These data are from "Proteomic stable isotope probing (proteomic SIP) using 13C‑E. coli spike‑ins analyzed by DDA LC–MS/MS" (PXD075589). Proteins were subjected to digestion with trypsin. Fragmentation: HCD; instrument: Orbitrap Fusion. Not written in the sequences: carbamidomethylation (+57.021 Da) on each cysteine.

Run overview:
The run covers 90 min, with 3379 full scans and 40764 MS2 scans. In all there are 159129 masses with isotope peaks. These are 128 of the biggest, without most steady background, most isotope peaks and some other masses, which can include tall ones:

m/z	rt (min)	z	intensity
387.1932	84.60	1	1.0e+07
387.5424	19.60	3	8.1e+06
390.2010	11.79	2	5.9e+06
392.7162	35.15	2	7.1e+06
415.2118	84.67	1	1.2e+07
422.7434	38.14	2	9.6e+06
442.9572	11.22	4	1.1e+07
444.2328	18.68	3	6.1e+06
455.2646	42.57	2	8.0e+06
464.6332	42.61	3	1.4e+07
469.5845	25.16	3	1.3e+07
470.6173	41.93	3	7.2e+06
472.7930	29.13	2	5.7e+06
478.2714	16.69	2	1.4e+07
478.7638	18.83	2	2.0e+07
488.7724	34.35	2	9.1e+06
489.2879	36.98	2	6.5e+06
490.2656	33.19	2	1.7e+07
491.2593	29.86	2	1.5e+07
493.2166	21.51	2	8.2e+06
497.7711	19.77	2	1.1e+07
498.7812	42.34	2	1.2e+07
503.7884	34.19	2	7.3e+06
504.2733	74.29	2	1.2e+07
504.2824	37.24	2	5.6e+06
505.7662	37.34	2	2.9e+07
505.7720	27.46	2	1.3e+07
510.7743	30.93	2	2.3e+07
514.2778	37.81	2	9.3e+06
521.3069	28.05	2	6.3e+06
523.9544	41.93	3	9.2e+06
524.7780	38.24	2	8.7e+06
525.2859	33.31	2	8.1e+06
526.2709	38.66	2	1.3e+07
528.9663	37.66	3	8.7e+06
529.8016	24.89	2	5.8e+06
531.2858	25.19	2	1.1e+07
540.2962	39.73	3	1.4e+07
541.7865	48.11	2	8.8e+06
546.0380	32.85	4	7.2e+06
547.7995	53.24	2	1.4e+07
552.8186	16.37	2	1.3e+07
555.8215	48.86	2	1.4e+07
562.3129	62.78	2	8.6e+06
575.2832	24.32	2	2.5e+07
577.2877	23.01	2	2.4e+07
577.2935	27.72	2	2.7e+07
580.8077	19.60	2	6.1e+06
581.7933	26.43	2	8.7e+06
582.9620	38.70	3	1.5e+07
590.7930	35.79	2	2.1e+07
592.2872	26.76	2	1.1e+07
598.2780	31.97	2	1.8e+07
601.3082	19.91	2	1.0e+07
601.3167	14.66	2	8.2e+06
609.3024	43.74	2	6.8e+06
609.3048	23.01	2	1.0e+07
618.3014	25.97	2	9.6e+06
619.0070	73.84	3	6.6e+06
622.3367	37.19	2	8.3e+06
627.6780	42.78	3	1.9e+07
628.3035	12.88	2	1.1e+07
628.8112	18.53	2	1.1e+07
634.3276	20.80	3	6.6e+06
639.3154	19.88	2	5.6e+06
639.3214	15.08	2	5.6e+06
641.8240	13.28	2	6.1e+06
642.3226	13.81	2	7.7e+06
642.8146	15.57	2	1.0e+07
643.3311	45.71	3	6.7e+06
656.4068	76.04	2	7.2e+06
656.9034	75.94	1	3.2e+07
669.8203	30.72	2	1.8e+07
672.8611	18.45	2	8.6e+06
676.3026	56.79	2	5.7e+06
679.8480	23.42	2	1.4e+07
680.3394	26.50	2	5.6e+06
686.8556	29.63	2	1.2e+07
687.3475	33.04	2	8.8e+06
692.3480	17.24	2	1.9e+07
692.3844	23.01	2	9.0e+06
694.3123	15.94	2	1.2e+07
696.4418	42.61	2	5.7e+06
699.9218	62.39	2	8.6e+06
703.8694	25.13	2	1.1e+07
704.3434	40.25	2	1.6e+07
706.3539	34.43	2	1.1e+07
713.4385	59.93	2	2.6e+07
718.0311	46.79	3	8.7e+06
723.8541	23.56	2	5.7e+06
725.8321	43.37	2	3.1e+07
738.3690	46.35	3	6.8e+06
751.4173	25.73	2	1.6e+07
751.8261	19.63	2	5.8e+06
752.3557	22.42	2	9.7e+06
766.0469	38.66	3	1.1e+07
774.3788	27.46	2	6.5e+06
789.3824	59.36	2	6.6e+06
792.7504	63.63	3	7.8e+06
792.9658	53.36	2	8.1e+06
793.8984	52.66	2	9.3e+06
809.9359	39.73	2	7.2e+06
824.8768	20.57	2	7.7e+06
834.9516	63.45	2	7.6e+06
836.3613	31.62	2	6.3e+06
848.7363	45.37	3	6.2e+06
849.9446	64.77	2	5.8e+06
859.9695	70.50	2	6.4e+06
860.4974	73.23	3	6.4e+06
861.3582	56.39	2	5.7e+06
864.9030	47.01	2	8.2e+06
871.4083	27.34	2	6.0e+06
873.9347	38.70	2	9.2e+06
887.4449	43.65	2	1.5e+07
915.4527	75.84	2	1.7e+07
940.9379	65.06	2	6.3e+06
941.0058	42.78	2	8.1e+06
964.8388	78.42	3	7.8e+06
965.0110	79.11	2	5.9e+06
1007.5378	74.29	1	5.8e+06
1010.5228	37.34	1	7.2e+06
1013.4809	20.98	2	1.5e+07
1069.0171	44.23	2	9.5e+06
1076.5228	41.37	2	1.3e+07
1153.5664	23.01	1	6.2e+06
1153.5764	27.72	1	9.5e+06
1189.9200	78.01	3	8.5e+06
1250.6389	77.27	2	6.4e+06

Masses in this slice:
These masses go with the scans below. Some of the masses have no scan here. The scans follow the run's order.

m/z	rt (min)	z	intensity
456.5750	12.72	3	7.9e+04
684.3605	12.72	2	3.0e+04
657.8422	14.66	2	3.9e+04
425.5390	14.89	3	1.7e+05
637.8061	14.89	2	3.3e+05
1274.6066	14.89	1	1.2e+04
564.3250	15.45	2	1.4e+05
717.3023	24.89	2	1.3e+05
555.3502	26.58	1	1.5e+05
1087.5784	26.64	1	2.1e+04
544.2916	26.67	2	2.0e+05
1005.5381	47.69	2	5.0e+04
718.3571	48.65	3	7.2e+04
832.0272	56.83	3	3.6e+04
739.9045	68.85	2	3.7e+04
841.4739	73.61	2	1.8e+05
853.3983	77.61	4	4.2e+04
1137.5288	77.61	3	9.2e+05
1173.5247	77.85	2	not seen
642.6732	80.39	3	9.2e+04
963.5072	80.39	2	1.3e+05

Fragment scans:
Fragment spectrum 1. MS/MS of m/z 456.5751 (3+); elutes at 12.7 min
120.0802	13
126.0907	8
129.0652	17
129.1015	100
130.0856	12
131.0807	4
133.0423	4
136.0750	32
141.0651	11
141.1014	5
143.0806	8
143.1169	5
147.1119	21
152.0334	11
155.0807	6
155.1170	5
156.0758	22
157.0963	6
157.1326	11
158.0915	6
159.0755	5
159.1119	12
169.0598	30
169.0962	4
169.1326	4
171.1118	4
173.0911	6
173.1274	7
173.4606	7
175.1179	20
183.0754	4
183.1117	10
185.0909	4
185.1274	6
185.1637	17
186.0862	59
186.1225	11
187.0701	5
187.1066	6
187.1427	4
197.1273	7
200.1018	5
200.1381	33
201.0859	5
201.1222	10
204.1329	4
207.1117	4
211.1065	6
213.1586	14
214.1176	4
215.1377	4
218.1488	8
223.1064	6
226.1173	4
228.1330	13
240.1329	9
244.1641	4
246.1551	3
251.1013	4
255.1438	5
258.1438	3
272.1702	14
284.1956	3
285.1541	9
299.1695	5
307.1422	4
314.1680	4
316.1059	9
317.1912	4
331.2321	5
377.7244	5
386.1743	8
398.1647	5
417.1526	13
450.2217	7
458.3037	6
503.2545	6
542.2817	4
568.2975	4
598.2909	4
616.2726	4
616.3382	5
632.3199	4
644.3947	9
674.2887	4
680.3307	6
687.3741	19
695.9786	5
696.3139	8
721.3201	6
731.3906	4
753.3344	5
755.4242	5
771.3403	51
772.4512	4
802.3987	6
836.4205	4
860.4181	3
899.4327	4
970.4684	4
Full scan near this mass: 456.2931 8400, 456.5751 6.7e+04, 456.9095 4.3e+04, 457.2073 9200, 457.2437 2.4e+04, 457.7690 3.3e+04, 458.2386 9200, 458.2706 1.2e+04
Proposed peptide: GQVLAKPGTVTCH [firm]
Peak annotations: 133.0423 (Imm-C(cam)); 156.0758 (y1); 158.0915 (a2); 169.0598 (b2-17); 186.0862 (b2); 240.1329 (int(GTV-18)); 258.1438 (int(GTV)); 284.1956 (int(VLA)); 285.1541 (b3); 316.1059 (y2); 386.1743 (y7^2); 417.1526 (y3); 450.2217 (y8^2); 542.2817 (y10^2); 616.2726 (int(PGTVTC)); 674.2887 (y6); 753.3344 (y7-18); 771.3403 (y7); 899.4327 (y8); 970.4684 (y9)

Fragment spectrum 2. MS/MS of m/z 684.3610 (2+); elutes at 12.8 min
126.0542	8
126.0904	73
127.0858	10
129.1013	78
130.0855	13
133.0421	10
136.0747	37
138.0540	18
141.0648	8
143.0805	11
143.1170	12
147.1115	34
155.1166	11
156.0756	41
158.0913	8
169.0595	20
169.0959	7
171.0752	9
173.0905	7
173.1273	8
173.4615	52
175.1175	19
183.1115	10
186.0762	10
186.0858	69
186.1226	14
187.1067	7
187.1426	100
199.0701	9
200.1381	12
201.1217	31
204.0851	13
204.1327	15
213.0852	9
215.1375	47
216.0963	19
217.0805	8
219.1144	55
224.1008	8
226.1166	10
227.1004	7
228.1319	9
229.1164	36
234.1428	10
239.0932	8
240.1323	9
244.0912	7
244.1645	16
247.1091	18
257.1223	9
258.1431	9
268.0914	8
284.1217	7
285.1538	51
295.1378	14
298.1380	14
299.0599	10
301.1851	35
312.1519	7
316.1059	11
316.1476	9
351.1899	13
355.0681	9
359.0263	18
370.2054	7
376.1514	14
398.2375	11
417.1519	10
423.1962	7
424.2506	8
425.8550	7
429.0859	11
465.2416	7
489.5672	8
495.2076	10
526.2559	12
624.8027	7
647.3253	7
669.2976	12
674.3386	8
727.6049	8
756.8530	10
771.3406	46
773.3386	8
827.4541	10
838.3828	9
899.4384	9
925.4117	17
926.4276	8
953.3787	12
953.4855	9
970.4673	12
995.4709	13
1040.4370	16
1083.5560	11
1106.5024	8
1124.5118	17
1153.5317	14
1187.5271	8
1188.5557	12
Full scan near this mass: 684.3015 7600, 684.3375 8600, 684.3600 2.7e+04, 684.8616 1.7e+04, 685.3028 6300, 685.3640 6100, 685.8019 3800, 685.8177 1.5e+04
The same neutral mass as scan 1, at another charge and at about the same time. Recurring here: that scan's b2, b3, y1, y2, y3, y7, y8 and y9.
Proposed peptide: GQVLAKPGTVTCH [firm]
Peak annotations: 133.0421 (Imm-C(cam)); 156.0756 (y1); 158.0913 (a2); 169.0595 (b2-17); 186.0858 (b2); 285.1538 (b3); 316.1059 (y2); 398.2375 (b4); 417.1519 (y3); 647.3253 (y12-17^2); 771.3406 (y7); 899.4384 (y8); 970.4673 (y9); 1083.5560 (y10)

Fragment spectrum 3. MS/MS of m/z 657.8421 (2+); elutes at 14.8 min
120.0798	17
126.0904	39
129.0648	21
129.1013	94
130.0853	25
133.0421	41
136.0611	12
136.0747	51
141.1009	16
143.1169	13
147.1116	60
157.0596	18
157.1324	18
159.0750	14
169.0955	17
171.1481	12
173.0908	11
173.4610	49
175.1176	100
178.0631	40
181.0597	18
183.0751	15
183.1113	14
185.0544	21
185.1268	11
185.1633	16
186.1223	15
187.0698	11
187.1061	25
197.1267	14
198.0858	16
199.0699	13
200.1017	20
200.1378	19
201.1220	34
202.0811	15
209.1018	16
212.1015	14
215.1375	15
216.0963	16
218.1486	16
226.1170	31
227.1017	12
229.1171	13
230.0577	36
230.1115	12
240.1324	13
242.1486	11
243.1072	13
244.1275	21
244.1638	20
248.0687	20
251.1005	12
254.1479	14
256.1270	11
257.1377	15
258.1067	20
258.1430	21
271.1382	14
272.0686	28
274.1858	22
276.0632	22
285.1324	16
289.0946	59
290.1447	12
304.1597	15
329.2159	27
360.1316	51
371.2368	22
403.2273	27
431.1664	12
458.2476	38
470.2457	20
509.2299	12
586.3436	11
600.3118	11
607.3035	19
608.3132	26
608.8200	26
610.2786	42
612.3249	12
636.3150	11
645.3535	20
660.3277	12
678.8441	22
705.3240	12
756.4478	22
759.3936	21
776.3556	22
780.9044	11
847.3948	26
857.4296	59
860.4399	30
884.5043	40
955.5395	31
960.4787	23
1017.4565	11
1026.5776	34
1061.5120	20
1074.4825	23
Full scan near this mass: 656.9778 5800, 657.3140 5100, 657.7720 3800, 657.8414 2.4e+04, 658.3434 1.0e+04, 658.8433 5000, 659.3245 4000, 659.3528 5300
Proposed peptide: CQAAGAAVKPWR [firm]
Peak annotations: 133.0421 (a1); 175.1176 (y1); 200.1017 (int(AAG)); 242.1486 (int(AAV)); 271.1382 (int(QAA)); 272.0686 (b2-17); 289.0946 (b2); 360.1316 (b3); 431.1664 (b4); 458.2476 (y3); 586.3436 (y4); 756.4478 (y6); 857.4296 (b9); 884.5043 (y8); 955.5395 (y9); 1026.5776 (y10)

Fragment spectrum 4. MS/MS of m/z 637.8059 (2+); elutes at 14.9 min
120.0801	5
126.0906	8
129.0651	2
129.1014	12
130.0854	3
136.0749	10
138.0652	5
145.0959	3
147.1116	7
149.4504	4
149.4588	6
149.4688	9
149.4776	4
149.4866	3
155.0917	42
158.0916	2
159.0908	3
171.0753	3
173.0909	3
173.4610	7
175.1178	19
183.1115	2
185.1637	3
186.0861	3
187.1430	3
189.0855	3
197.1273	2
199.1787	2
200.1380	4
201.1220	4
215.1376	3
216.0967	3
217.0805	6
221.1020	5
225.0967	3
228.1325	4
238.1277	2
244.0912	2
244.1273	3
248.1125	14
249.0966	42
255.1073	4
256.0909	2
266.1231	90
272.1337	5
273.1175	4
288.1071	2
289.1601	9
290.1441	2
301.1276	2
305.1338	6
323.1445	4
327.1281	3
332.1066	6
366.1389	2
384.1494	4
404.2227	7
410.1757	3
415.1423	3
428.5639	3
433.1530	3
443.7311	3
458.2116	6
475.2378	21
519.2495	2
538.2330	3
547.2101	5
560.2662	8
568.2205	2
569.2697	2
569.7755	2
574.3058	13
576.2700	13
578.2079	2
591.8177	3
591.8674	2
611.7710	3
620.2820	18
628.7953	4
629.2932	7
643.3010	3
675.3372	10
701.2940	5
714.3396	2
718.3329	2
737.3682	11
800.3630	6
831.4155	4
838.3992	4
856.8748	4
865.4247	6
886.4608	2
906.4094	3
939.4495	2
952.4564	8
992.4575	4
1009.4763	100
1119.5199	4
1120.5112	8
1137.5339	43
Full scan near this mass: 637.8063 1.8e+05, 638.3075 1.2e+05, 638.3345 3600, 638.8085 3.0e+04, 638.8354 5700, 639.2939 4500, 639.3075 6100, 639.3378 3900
Proposed peptide: HQGSQYVWNR [firm]
Peak annotations: 136.0749 (Imm-Y); 158.0916 (y1-17); 159.0908 (Imm-W); 175.1178 (y1); 186.0861 (int(QG)); 216.0967 (int(SQ)); 238.1277 (a2); 248.1125 (b2-18); 249.0966 (b2-17); 255.1073 (int(QGS-18)); 266.1231 (b2); 272.1337 (y2-17); 273.1175 (int(QGS)); 289.1601 (y2); 301.1276 (int(WN)); 305.1338 (b3-18); 323.1445 (b3); 410.1757 (b4); 458.2116 (y3-17); 475.2378 (y3); 538.2330 (b5); 560.2662 (y9-18^2); 569.2697 (y9^2); 569.7755 (y9^2 13C); 574.3058 (y4); 628.7953 (precursor-18^2); 629.2932 (precursor-17^2); 701.2940 (b6); 737.3682 (y5); 800.3630 (b7); 865.4247 (y6); 952.4564 (y7); 992.4575 (y8-17); 1009.4763 (y8); 1119.5199 (y9-18); 1120.5112 (y9-17); 1137.5339 (y9)

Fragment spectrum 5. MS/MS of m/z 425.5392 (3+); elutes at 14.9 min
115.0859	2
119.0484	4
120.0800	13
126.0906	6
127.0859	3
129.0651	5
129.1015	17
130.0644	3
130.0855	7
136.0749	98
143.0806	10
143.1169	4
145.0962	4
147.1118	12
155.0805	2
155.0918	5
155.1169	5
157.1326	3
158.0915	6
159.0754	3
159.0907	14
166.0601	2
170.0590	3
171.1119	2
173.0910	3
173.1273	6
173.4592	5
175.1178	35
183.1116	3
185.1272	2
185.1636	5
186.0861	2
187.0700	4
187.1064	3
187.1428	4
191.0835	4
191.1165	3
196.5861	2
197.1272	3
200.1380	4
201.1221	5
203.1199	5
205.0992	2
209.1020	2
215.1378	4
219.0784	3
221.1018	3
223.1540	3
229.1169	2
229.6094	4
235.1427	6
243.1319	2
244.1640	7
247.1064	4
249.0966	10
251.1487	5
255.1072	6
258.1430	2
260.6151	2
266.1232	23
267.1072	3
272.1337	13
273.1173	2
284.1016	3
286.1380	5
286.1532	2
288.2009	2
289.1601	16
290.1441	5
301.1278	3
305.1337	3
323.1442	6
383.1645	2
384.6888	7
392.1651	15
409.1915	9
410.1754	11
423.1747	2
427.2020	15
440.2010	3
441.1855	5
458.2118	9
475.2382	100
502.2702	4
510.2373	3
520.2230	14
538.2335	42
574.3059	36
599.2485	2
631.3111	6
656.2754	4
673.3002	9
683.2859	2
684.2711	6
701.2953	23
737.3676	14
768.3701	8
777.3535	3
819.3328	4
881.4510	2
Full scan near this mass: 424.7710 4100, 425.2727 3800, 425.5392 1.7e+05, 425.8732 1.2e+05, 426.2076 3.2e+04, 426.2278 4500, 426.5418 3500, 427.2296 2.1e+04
The same neutral mass as scan 4, at another charge and at about the same time. The peaks in common include scan 4's b4, b5, b6, y1, y2, y3, y4 and y5.
Proposed peptide: HQGSQYVWNR [firm]
Peak annotations: 136.0749 (Imm-Y); 158.0915 (y1-17); 159.0907 (Imm-W); 175.1178 (y1); 186.0861 (int(QG)); 196.5861 (b4-18^2); 229.6094 (y3-17^2); 249.0966 (b2-17); 255.1072 (int(QGS-18)); 260.6151 (b5-18^2); 266.1232 (b2); 272.1337 (y2-17); 273.1173 (int(QGS)); 286.1532 (int(VW)); 289.1601 (y2); 301.1278 (int(WN)); 305.1337 (b3-18); 323.1442 (b3); 392.1651 (b4-18); 410.1754 (b4); 458.2118 (y3-17); 475.2382 (y3); 510.2373 (a5); 520.2230 (b5-18); 538.2335 (b5); 574.3059 (y4); 673.3002 (a6); 683.2859 (b6-18); 684.2711 (b6-17); 701.2953 (b6); 737.3676 (y5)

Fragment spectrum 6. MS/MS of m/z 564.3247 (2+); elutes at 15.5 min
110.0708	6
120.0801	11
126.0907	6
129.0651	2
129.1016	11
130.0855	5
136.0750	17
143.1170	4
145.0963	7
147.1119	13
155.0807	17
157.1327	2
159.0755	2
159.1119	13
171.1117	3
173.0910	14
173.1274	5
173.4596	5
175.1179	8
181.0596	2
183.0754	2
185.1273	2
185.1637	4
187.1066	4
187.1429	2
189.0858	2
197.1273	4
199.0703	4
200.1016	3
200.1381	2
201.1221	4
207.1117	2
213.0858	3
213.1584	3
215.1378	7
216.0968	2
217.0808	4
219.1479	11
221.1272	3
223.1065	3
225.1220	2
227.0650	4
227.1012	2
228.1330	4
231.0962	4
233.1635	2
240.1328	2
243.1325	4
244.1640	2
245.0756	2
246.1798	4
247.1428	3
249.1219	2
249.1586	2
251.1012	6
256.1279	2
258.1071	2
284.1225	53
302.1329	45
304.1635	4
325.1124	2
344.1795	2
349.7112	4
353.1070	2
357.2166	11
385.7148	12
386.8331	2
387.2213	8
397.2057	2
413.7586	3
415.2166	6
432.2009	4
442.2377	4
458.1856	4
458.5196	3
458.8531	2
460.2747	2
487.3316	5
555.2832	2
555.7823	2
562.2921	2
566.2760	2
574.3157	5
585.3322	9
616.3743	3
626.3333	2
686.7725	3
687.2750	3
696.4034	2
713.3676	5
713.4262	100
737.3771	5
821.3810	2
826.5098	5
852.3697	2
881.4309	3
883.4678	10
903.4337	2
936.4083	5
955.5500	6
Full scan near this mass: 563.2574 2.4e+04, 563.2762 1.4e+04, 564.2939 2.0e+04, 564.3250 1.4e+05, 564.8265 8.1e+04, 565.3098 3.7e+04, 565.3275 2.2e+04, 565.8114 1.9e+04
Proposed peptide: ATEIPEAIRK [firm]
Peak annotations: 129.1016 (y1-18); 130.0855 (y1-17); 145.0963 (a2); 147.1119 (y1); 155.0807 (b2-18); 157.1327 (int(AI-28)); 173.0910 (b2); 185.1273 (int(AI)); 213.0858 (int(TE-18)); 215.1378 (int(EI-28)); 225.1220 (int(EI-18)); 227.1012 (int(PE)); 231.0962 (int(TE)); 243.1325 (int(EI)); 284.1225 (b3-18); 302.1329 (b3); 344.1795 (int(TEI)); 357.2166 (y6^2); 387.2213 (a4); 397.2057 (b4-18); 413.7586 (y7^2); 415.2166 (b4); 487.3316 (y4); 616.3743 (y5); 696.4034 (y6-17); 713.4262 (y6); 826.5098 (y7); 955.5500 (y8)

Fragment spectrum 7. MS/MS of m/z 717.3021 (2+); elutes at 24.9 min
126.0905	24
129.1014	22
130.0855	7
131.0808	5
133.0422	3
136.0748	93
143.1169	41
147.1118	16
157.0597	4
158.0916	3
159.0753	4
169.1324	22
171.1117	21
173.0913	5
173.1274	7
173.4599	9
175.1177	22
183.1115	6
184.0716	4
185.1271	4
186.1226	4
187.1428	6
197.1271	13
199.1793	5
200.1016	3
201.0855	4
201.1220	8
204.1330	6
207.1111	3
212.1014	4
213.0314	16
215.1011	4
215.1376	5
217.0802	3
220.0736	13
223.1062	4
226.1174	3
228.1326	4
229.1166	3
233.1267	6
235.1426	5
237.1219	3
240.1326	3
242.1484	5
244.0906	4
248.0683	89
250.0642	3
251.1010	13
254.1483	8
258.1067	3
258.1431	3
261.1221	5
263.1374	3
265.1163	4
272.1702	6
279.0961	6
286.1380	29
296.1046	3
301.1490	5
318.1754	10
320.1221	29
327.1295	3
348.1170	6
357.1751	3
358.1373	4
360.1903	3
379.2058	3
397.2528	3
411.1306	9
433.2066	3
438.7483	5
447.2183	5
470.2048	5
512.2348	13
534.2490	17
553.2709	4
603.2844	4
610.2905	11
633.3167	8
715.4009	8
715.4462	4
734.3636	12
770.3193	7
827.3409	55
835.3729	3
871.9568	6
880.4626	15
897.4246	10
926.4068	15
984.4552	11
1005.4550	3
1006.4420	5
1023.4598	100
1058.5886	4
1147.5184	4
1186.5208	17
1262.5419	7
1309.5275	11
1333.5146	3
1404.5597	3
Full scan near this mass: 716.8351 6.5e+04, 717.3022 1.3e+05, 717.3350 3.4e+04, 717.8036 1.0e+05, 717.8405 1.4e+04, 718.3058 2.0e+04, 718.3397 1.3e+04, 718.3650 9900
Proposed peptide: SCYPVGCGSSGFR [firm]
Peak annotations: 133.0422 (Imm-C(cam)); 136.0748 (Imm-Y); 158.0916 (y1-17); 169.1324 (int(PV-28)); 175.1177 (y1); 197.1271 (int(PV)); 220.0736 (a2); 233.1267 (int(YP-28)); 248.0683 (b2); 254.1483 (int(PVG)); 261.1221 (int(YP)); 360.1903 (int(YPV)); 379.2058 (y3); 411.1306 (b3); 512.2348 (y10^2); 553.2709 (y5); 610.2905 (y6); 770.3193 (y7); 827.3409 (y8); 926.4068 (y9); 1005.4550 (y10-18); 1006.4420 (y10-17); 1023.4598 (y10); 1186.5208 (y11)

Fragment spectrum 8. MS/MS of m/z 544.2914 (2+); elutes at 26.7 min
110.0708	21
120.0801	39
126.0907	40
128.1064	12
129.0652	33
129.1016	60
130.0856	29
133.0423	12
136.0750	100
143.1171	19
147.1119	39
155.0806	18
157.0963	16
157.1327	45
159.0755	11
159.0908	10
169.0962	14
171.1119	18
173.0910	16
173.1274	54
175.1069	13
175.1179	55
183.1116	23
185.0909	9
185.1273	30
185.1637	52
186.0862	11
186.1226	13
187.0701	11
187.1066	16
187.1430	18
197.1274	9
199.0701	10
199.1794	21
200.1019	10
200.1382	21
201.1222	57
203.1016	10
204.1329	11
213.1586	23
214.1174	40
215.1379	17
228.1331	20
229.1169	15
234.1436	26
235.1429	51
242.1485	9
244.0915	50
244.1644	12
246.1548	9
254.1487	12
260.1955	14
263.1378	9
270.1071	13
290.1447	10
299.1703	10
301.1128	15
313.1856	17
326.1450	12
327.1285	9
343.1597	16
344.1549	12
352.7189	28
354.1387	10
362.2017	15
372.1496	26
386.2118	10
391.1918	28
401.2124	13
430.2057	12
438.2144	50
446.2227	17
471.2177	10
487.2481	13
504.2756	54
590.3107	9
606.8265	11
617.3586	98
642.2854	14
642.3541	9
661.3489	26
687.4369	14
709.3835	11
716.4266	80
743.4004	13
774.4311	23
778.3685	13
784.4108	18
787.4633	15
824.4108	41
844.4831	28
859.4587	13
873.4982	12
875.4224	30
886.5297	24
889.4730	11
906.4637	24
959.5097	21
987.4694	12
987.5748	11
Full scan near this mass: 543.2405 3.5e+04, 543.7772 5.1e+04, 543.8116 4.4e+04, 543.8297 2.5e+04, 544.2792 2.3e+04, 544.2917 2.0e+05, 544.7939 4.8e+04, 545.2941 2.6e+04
Proposed peptide: GADGAVLLTDR [firm]
Peak annotations: 129.0652 (b2); 175.1179 (y1); 228.1331 (int(GAV)); 244.0915 (b3); 290.1447 (y2); 301.1128 (b4); 343.1597 (int(DGAV)); 344.1549 (a5); 354.1387 (b5-18); 372.1496 (b5); 391.1918 (y3); 471.2177 (b6); 487.2481 (y4-17); 504.2756 (y4); 617.3586 (y5); 716.4266 (y6); 787.4633 (y7); 844.4831 (y8); 959.5097 (y9)

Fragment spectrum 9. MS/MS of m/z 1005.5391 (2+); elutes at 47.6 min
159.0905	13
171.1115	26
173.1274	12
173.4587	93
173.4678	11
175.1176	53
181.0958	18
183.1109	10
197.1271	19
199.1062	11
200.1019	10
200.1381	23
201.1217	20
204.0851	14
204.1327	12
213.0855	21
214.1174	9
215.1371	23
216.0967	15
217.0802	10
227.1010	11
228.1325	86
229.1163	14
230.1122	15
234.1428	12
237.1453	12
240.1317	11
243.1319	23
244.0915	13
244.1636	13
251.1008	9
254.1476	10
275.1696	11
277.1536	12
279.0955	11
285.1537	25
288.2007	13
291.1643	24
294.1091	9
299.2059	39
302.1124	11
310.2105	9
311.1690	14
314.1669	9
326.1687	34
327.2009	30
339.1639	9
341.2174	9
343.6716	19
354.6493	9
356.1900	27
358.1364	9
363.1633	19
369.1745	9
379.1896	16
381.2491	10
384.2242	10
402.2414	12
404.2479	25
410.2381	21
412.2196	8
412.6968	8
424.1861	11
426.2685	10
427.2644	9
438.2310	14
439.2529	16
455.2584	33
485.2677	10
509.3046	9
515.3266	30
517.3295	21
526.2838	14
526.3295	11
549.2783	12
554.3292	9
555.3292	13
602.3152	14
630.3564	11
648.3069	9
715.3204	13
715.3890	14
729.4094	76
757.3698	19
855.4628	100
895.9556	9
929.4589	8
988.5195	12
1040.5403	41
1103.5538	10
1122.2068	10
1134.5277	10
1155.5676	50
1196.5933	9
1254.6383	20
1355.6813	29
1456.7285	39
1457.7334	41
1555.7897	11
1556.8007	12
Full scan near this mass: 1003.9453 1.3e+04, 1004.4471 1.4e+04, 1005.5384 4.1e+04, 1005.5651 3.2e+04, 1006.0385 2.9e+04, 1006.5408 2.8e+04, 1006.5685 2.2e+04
Proposed peptide: VAGVQVTTVDGQPGADINIR [firm]
Peak annotations: 171.1115 (b2); 175.1176 (y1); 200.1381 (a3); 228.1325 (b3); 244.0915 (int(GAD)); 285.1537 (int(GVQ)); 288.2007 (y2); 299.2059 (a4); 327.2009 (b4); 341.2174 (int(INI)); 356.1900 (int(AGVQ)); 384.2242 (int(GVQV)); 402.2414 (y3); 427.2644 (a5); 438.2310 (b5-17); 455.2584 (b5); 515.3266 (y4); 526.3295 (a6); 554.3292 (b6); 630.3564 (y5); 855.4628 (y8); 1040.5403 (y10); 1155.5676 (y11); 1254.6383 (y12); 1355.6813 (y13); 1456.7285 (y14); 1457.7334 (y14 13C); 1555.7897 (y15); 1556.8007 (y15 13C)

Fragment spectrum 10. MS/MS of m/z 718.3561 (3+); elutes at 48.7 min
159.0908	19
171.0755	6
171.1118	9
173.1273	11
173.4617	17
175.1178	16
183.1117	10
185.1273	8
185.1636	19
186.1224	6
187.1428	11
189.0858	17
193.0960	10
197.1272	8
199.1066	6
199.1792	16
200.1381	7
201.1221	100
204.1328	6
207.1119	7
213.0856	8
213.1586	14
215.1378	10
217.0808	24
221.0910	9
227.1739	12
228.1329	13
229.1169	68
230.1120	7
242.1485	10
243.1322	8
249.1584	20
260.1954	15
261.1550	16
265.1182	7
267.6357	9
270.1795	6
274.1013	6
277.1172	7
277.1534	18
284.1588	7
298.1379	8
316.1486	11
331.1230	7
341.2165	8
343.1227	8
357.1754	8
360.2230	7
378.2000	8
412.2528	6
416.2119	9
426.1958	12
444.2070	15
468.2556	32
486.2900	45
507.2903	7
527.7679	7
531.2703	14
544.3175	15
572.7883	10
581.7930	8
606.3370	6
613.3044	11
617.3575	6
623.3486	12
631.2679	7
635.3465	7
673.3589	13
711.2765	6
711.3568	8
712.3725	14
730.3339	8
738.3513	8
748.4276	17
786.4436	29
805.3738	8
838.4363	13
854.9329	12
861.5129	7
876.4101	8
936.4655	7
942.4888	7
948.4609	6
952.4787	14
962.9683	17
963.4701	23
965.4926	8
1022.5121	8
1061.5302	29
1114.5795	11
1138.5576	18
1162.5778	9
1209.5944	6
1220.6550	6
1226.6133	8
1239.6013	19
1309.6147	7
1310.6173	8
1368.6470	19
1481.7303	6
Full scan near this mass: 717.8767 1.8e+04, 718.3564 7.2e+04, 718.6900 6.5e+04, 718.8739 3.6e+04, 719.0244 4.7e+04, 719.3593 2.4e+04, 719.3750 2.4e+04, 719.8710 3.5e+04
Proposed peptide: VESEGGLIQ[+0.9840]TWNSQHPELK [firm]
Peak annotations: 159.0908 (Imm-W); 201.1221 (a2); 228.1329 (int(GGL)); 229.1169 (b2); 260.1954 (y2); 274.1013 (int(SEG)); 298.1379 (b3-18); 316.1486 (b3); 331.1230 (int(SEGG)); 341.2165 (int(GGLI)); 357.1754 (int(EGGL)); 486.2900 (y4); 613.3044 (y16^3); 623.3486 (y5); 838.4363 (y7); 854.9329 (y15^2); 952.4787 (y8); 962.9683 (y17^2); 963.4701 (y17^2 13C); 1138.5576 (y9); 1239.6013 (y10); 1368.6470 (y11); 1481.7303 (y12)

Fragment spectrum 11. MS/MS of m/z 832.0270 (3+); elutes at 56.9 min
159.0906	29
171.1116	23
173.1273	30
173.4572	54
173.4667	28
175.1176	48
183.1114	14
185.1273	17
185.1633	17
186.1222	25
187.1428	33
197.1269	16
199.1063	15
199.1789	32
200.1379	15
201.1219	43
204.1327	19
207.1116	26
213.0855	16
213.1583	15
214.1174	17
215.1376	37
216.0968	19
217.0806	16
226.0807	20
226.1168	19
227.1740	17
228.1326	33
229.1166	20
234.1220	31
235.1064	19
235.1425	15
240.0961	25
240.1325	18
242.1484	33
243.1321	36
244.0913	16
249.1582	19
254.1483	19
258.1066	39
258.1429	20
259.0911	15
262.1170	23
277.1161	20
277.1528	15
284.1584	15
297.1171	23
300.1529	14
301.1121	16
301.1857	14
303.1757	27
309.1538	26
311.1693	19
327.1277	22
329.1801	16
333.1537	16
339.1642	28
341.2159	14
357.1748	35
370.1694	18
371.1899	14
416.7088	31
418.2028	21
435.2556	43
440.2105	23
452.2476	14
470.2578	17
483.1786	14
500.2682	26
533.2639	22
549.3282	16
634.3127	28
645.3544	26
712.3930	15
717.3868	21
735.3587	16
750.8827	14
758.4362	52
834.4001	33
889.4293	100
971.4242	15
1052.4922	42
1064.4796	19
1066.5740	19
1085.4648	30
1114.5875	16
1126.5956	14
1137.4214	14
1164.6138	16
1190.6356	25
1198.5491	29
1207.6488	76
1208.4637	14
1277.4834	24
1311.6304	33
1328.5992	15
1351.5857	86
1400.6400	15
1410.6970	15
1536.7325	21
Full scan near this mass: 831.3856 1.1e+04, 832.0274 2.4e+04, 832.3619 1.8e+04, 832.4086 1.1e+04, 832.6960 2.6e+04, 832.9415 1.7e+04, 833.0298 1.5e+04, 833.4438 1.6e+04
Proposed peptide: SFDMDHEQFASFYGPTTGDSVR [good]
Peak annotations: 175.1176 (y1); 207.1116 (a2); 235.1064 (b2); 416.7088 (y8^2); 533.2639 (y5); 634.3127 (y6); 735.3587 (y7); 889.4293 (y9); 1052.4922 (y10); 1137.4214 (b9); 1208.4637 (b10); 1277.4834 (b11-18)

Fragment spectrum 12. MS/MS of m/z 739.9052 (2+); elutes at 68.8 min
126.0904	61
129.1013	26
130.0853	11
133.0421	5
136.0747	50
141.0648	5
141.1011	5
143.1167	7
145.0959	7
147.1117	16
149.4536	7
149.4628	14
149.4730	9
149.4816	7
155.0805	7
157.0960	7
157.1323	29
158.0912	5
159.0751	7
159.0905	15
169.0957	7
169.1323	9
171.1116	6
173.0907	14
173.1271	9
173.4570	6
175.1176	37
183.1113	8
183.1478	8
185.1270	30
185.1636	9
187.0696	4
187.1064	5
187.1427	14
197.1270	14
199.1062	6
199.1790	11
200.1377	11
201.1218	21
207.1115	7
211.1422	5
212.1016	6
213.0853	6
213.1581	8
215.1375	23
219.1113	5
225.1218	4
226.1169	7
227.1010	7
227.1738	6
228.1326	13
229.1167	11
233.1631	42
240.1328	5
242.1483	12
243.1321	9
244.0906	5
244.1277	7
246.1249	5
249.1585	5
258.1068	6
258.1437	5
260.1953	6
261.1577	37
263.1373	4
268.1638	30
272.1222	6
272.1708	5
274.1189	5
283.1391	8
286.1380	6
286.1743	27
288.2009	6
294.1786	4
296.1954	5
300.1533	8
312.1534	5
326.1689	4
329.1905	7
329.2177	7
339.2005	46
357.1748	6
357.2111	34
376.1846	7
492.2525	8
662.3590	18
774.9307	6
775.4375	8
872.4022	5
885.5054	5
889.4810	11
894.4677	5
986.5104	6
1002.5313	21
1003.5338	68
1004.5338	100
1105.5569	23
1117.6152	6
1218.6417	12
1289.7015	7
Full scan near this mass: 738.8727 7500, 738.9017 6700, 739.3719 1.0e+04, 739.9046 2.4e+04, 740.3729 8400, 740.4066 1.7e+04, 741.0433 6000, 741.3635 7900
Proposed peptide: FLLTDNLGIYGPR [firm]
Peak annotations: 136.0747 (Imm-Y); 158.0912 (y1-17); 175.1176 (y1); 233.1631 (a2); 261.1577 (b2); 272.1708 (y2); 329.1905 (y3); 492.2525 (y4); 662.3590 (y6); 775.4375 (y7); 889.4810 (y8); 1105.5569 (y10); 1218.6417 (y11)

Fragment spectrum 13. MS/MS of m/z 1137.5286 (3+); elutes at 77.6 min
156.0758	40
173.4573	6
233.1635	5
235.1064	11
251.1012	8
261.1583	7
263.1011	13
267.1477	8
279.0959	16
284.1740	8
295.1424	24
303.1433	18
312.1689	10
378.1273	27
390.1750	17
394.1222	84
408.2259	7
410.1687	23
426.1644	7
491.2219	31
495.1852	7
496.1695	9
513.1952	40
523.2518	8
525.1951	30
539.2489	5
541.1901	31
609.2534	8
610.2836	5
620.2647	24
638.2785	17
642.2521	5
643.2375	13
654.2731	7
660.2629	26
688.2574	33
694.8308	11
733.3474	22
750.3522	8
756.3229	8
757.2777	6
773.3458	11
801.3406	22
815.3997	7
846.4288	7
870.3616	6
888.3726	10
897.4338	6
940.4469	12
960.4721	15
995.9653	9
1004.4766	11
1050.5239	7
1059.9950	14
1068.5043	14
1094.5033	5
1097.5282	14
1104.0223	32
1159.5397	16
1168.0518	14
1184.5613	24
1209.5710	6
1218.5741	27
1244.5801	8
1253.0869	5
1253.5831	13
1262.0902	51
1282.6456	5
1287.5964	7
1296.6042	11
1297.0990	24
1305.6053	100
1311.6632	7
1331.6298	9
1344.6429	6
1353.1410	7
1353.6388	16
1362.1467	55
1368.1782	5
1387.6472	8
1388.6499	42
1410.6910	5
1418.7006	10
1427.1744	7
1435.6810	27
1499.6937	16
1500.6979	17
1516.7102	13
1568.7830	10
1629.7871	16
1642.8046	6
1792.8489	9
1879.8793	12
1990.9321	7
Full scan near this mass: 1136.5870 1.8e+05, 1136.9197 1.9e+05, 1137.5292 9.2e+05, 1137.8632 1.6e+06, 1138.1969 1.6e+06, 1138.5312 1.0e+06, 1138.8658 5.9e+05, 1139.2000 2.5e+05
Proposed peptide: YDDFFLSSTQAQQSYLQGFSHNILETSFH [firm]
Peak annotations: 156.0758 (y1); 233.1635 (int(FL-28)); 235.1064 (int(FS)); 251.1012 (a2); 261.1583 (int(FL)); 263.1011 (int(DF)); 267.1477 (int(FF-28)); 279.0959 (b2); 295.1424 (int(FF)); 303.1433 (y2); 378.1273 (int(DDF)); 390.1750 (y3); 394.1222 (b3); 408.2259 (int(FFL)); 410.1687 (int(DFF)); 491.2219 (y4); 513.1952 (a4); 523.2518 (int(DFFL)); 525.1951 (int(DDFF)); 541.1901 (b4); 620.2647 (y5); 660.2629 (a5); 688.2574 (b5); 694.8308 (y12^2); 733.3474 (y6); 750.3522 (y13-17^2); 773.3458 (a6); 801.3406 (b6); 815.3997 (y14^2); 846.4288 (y7); 870.3616 (b7-18); 888.3726 (b7); 940.4469 (y16^2); 960.4721 (y8); 995.9653 (y17-17^2); 1004.4766 (y17^2); 1059.9950 (y18-17^2); 1068.5043 (y18^2); 1097.5282 (y9); 1104.0223 (y19^2); 1159.5397 (y20-17^2); 1168.0518 (y20^2); 1184.5613 (y10); 1209.5710 (y21-18^2); 1218.5741 (y21^2); 1253.0869 (y22-18^2); 1253.5831 (y22-17^2); 1262.0902 (y22^2); 1296.6042 (y23-18^2); 1297.0990 (y23-17^2); 1305.6053 (y23^2); 1331.6298 (y11); 1353.1410 (y24-18^2); 1353.6388 (y24-17^2); 1362.1467 (y24^2); 1388.6499 (y12); 1427.1744 (y25-17^2); 1435.6810 (y25^2); 1499.6937 (y13-17); 1500.6979 (y26-17^2); 1516.7102 (y13); 1629.7871 (y14); 1792.8489 (y15); 1879.8793 (y16); 1990.9321 (y17-17)

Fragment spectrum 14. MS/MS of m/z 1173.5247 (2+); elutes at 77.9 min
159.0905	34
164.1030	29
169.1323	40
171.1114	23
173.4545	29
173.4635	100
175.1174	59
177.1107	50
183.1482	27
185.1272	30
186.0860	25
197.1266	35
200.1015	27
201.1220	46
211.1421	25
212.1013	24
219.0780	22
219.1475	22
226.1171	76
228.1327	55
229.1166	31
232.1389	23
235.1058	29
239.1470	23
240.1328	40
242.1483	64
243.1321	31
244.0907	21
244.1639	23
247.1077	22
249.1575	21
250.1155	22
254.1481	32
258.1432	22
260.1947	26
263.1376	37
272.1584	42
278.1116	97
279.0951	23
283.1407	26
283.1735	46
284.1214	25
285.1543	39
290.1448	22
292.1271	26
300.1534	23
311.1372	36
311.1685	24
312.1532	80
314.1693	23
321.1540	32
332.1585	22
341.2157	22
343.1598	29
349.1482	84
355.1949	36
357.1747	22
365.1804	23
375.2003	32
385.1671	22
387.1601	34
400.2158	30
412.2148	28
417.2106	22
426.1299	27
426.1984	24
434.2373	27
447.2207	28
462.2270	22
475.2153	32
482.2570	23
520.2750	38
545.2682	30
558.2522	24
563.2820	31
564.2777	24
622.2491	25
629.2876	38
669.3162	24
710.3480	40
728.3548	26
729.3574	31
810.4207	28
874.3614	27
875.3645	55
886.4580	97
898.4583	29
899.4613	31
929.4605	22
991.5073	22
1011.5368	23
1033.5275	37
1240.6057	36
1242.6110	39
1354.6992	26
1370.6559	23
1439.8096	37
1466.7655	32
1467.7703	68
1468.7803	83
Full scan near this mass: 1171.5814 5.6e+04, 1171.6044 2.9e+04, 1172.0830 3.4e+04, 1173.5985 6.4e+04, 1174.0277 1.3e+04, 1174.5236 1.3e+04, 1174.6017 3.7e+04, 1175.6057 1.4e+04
Proposed peptide: no peptide assigned

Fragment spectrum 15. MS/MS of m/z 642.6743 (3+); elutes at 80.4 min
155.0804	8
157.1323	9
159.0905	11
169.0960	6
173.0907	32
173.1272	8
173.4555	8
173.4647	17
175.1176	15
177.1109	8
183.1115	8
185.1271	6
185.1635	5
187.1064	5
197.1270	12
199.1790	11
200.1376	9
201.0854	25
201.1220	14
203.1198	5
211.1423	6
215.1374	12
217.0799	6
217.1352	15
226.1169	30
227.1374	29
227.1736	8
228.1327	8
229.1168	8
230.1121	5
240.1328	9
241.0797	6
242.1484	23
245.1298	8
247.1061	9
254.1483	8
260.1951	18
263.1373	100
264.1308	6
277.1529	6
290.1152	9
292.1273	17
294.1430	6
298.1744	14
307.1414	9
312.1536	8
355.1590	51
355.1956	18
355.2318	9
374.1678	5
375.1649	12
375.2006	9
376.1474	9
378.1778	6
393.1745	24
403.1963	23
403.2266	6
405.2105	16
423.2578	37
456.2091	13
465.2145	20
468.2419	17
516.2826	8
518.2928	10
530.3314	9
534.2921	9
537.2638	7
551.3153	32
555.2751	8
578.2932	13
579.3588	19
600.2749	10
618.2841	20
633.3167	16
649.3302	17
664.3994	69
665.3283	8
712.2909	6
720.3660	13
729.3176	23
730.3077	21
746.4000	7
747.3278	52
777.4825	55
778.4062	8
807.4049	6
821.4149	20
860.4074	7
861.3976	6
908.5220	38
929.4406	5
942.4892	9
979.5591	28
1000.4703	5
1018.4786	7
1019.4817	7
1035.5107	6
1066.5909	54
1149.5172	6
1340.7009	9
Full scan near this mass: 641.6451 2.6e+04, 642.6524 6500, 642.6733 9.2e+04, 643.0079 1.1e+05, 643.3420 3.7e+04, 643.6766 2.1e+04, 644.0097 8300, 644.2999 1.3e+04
Proposed peptide: QYTPQEISAMILQYLK [firm]
Peak annotations: 260.1951 (y2); 264.1308 (a2); 290.1152 (int(SAM)); 292.1273 (b2); 355.1590 (int(PQE)); 355.2318 (int(ILQ)); 375.1649 (b3-18); 376.1474 (b3-17); 393.1745 (b3); 403.1963 (int(ISAM)); 405.2105 (int(LQY)); 423.2578 (y3); 456.2091 (int(TPQE)); 468.2419 (int(PQEI)); 518.2928 (int(ILQY)); 534.2921 (y4-17); 551.3153 (y4); 555.2751 (int(PQEIS)); 600.2749 (b5-18); 618.2841 (b5); 664.3994 (y5); 729.3176 (b6-18); 747.3278 (b6); 777.4825 (y6); 860.4074 (b7); 908.5220 (y7); 979.5591 (y8); 1000.4703 (b9-18); 1018.4786 (b9); 1019.4817 (b9 13C); 1066.5909 (y9); 1149.5172 (b10)

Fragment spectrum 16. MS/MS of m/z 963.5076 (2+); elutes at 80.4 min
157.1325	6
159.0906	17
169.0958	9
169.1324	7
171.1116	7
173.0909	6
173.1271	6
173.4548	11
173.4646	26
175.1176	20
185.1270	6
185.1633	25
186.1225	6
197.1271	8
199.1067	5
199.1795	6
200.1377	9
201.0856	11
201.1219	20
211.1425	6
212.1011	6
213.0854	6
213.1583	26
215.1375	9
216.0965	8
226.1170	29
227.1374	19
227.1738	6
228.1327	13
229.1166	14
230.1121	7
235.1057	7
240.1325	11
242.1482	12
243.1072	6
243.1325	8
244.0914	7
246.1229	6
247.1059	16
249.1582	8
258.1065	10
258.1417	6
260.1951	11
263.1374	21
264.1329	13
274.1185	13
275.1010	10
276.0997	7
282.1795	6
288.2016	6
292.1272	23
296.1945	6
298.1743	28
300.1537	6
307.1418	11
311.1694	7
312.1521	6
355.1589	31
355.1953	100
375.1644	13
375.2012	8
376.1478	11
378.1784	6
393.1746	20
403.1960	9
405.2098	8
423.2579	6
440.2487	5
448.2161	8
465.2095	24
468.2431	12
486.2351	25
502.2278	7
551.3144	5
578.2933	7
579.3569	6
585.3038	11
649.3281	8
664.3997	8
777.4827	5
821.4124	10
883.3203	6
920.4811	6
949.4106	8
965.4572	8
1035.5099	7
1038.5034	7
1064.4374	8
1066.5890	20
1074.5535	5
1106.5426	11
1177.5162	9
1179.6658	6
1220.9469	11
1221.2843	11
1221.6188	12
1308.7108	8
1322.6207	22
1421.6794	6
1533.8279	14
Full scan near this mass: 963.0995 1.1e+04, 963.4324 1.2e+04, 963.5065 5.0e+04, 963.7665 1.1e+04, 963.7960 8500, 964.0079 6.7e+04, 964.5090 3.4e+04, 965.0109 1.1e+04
The same neutral mass as scan 15, at another charge and at about the same time. The peaks in common include that scan's b2, b3, y2, y3, y4, y5, y6 and y9.
Proposed peptide: QYTPQEISAMILQYLK [firm]
Peak annotations: 260.1951 (y2); 264.1329 (a2); 274.1185 (b2-18); 275.1010 (b2-17); 292.1272 (b2); 375.1644 (b3-18); 376.1478 (b3-17); 393.1746 (b3); 423.2579 (y3); 551.3144 (y4); 664.3997 (y5); 777.4827 (y6); 1066.5890 (y9); 1179.6658 (y10); 1308.7108 (y11); 1533.8279 (y13)

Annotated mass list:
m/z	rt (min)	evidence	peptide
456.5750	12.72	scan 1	GQVLAKPGTVTCH
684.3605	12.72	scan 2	GQVLAKPGTVTCH
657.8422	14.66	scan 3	CQAAGAAVKPWR
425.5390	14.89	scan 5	HQGSQYVWNR
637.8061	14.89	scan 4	HQGSQYVWNR
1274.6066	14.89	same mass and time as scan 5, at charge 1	HQGSQYVWNR
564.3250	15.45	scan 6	ATEIPEAIRK
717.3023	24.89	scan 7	SCYPVGCGSSGFR
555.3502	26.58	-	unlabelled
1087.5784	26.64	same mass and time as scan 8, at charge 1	GADGAVLLTDR
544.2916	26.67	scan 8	GADGAVLLTDR
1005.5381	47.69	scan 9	VAGVQVTTVDGQPGADINIR
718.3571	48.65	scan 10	VESEGGLIQ[+0.9840]TWNSQHPELK
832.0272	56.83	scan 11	SFDMDHEQFASFYGPTTGDSVR
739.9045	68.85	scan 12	FLLTDNLGIYGPR
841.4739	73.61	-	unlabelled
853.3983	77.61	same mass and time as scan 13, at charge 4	YDDFFLSSTQAQQSYLQGFSHNILETSFH
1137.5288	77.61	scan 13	YDDFFLSSTQAQQSYLQGFSHNILETSFH
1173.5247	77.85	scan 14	unlabelled
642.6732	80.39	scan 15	QYTPQEISAMILQYLK
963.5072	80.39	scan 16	QYTPQEISAMILQYLK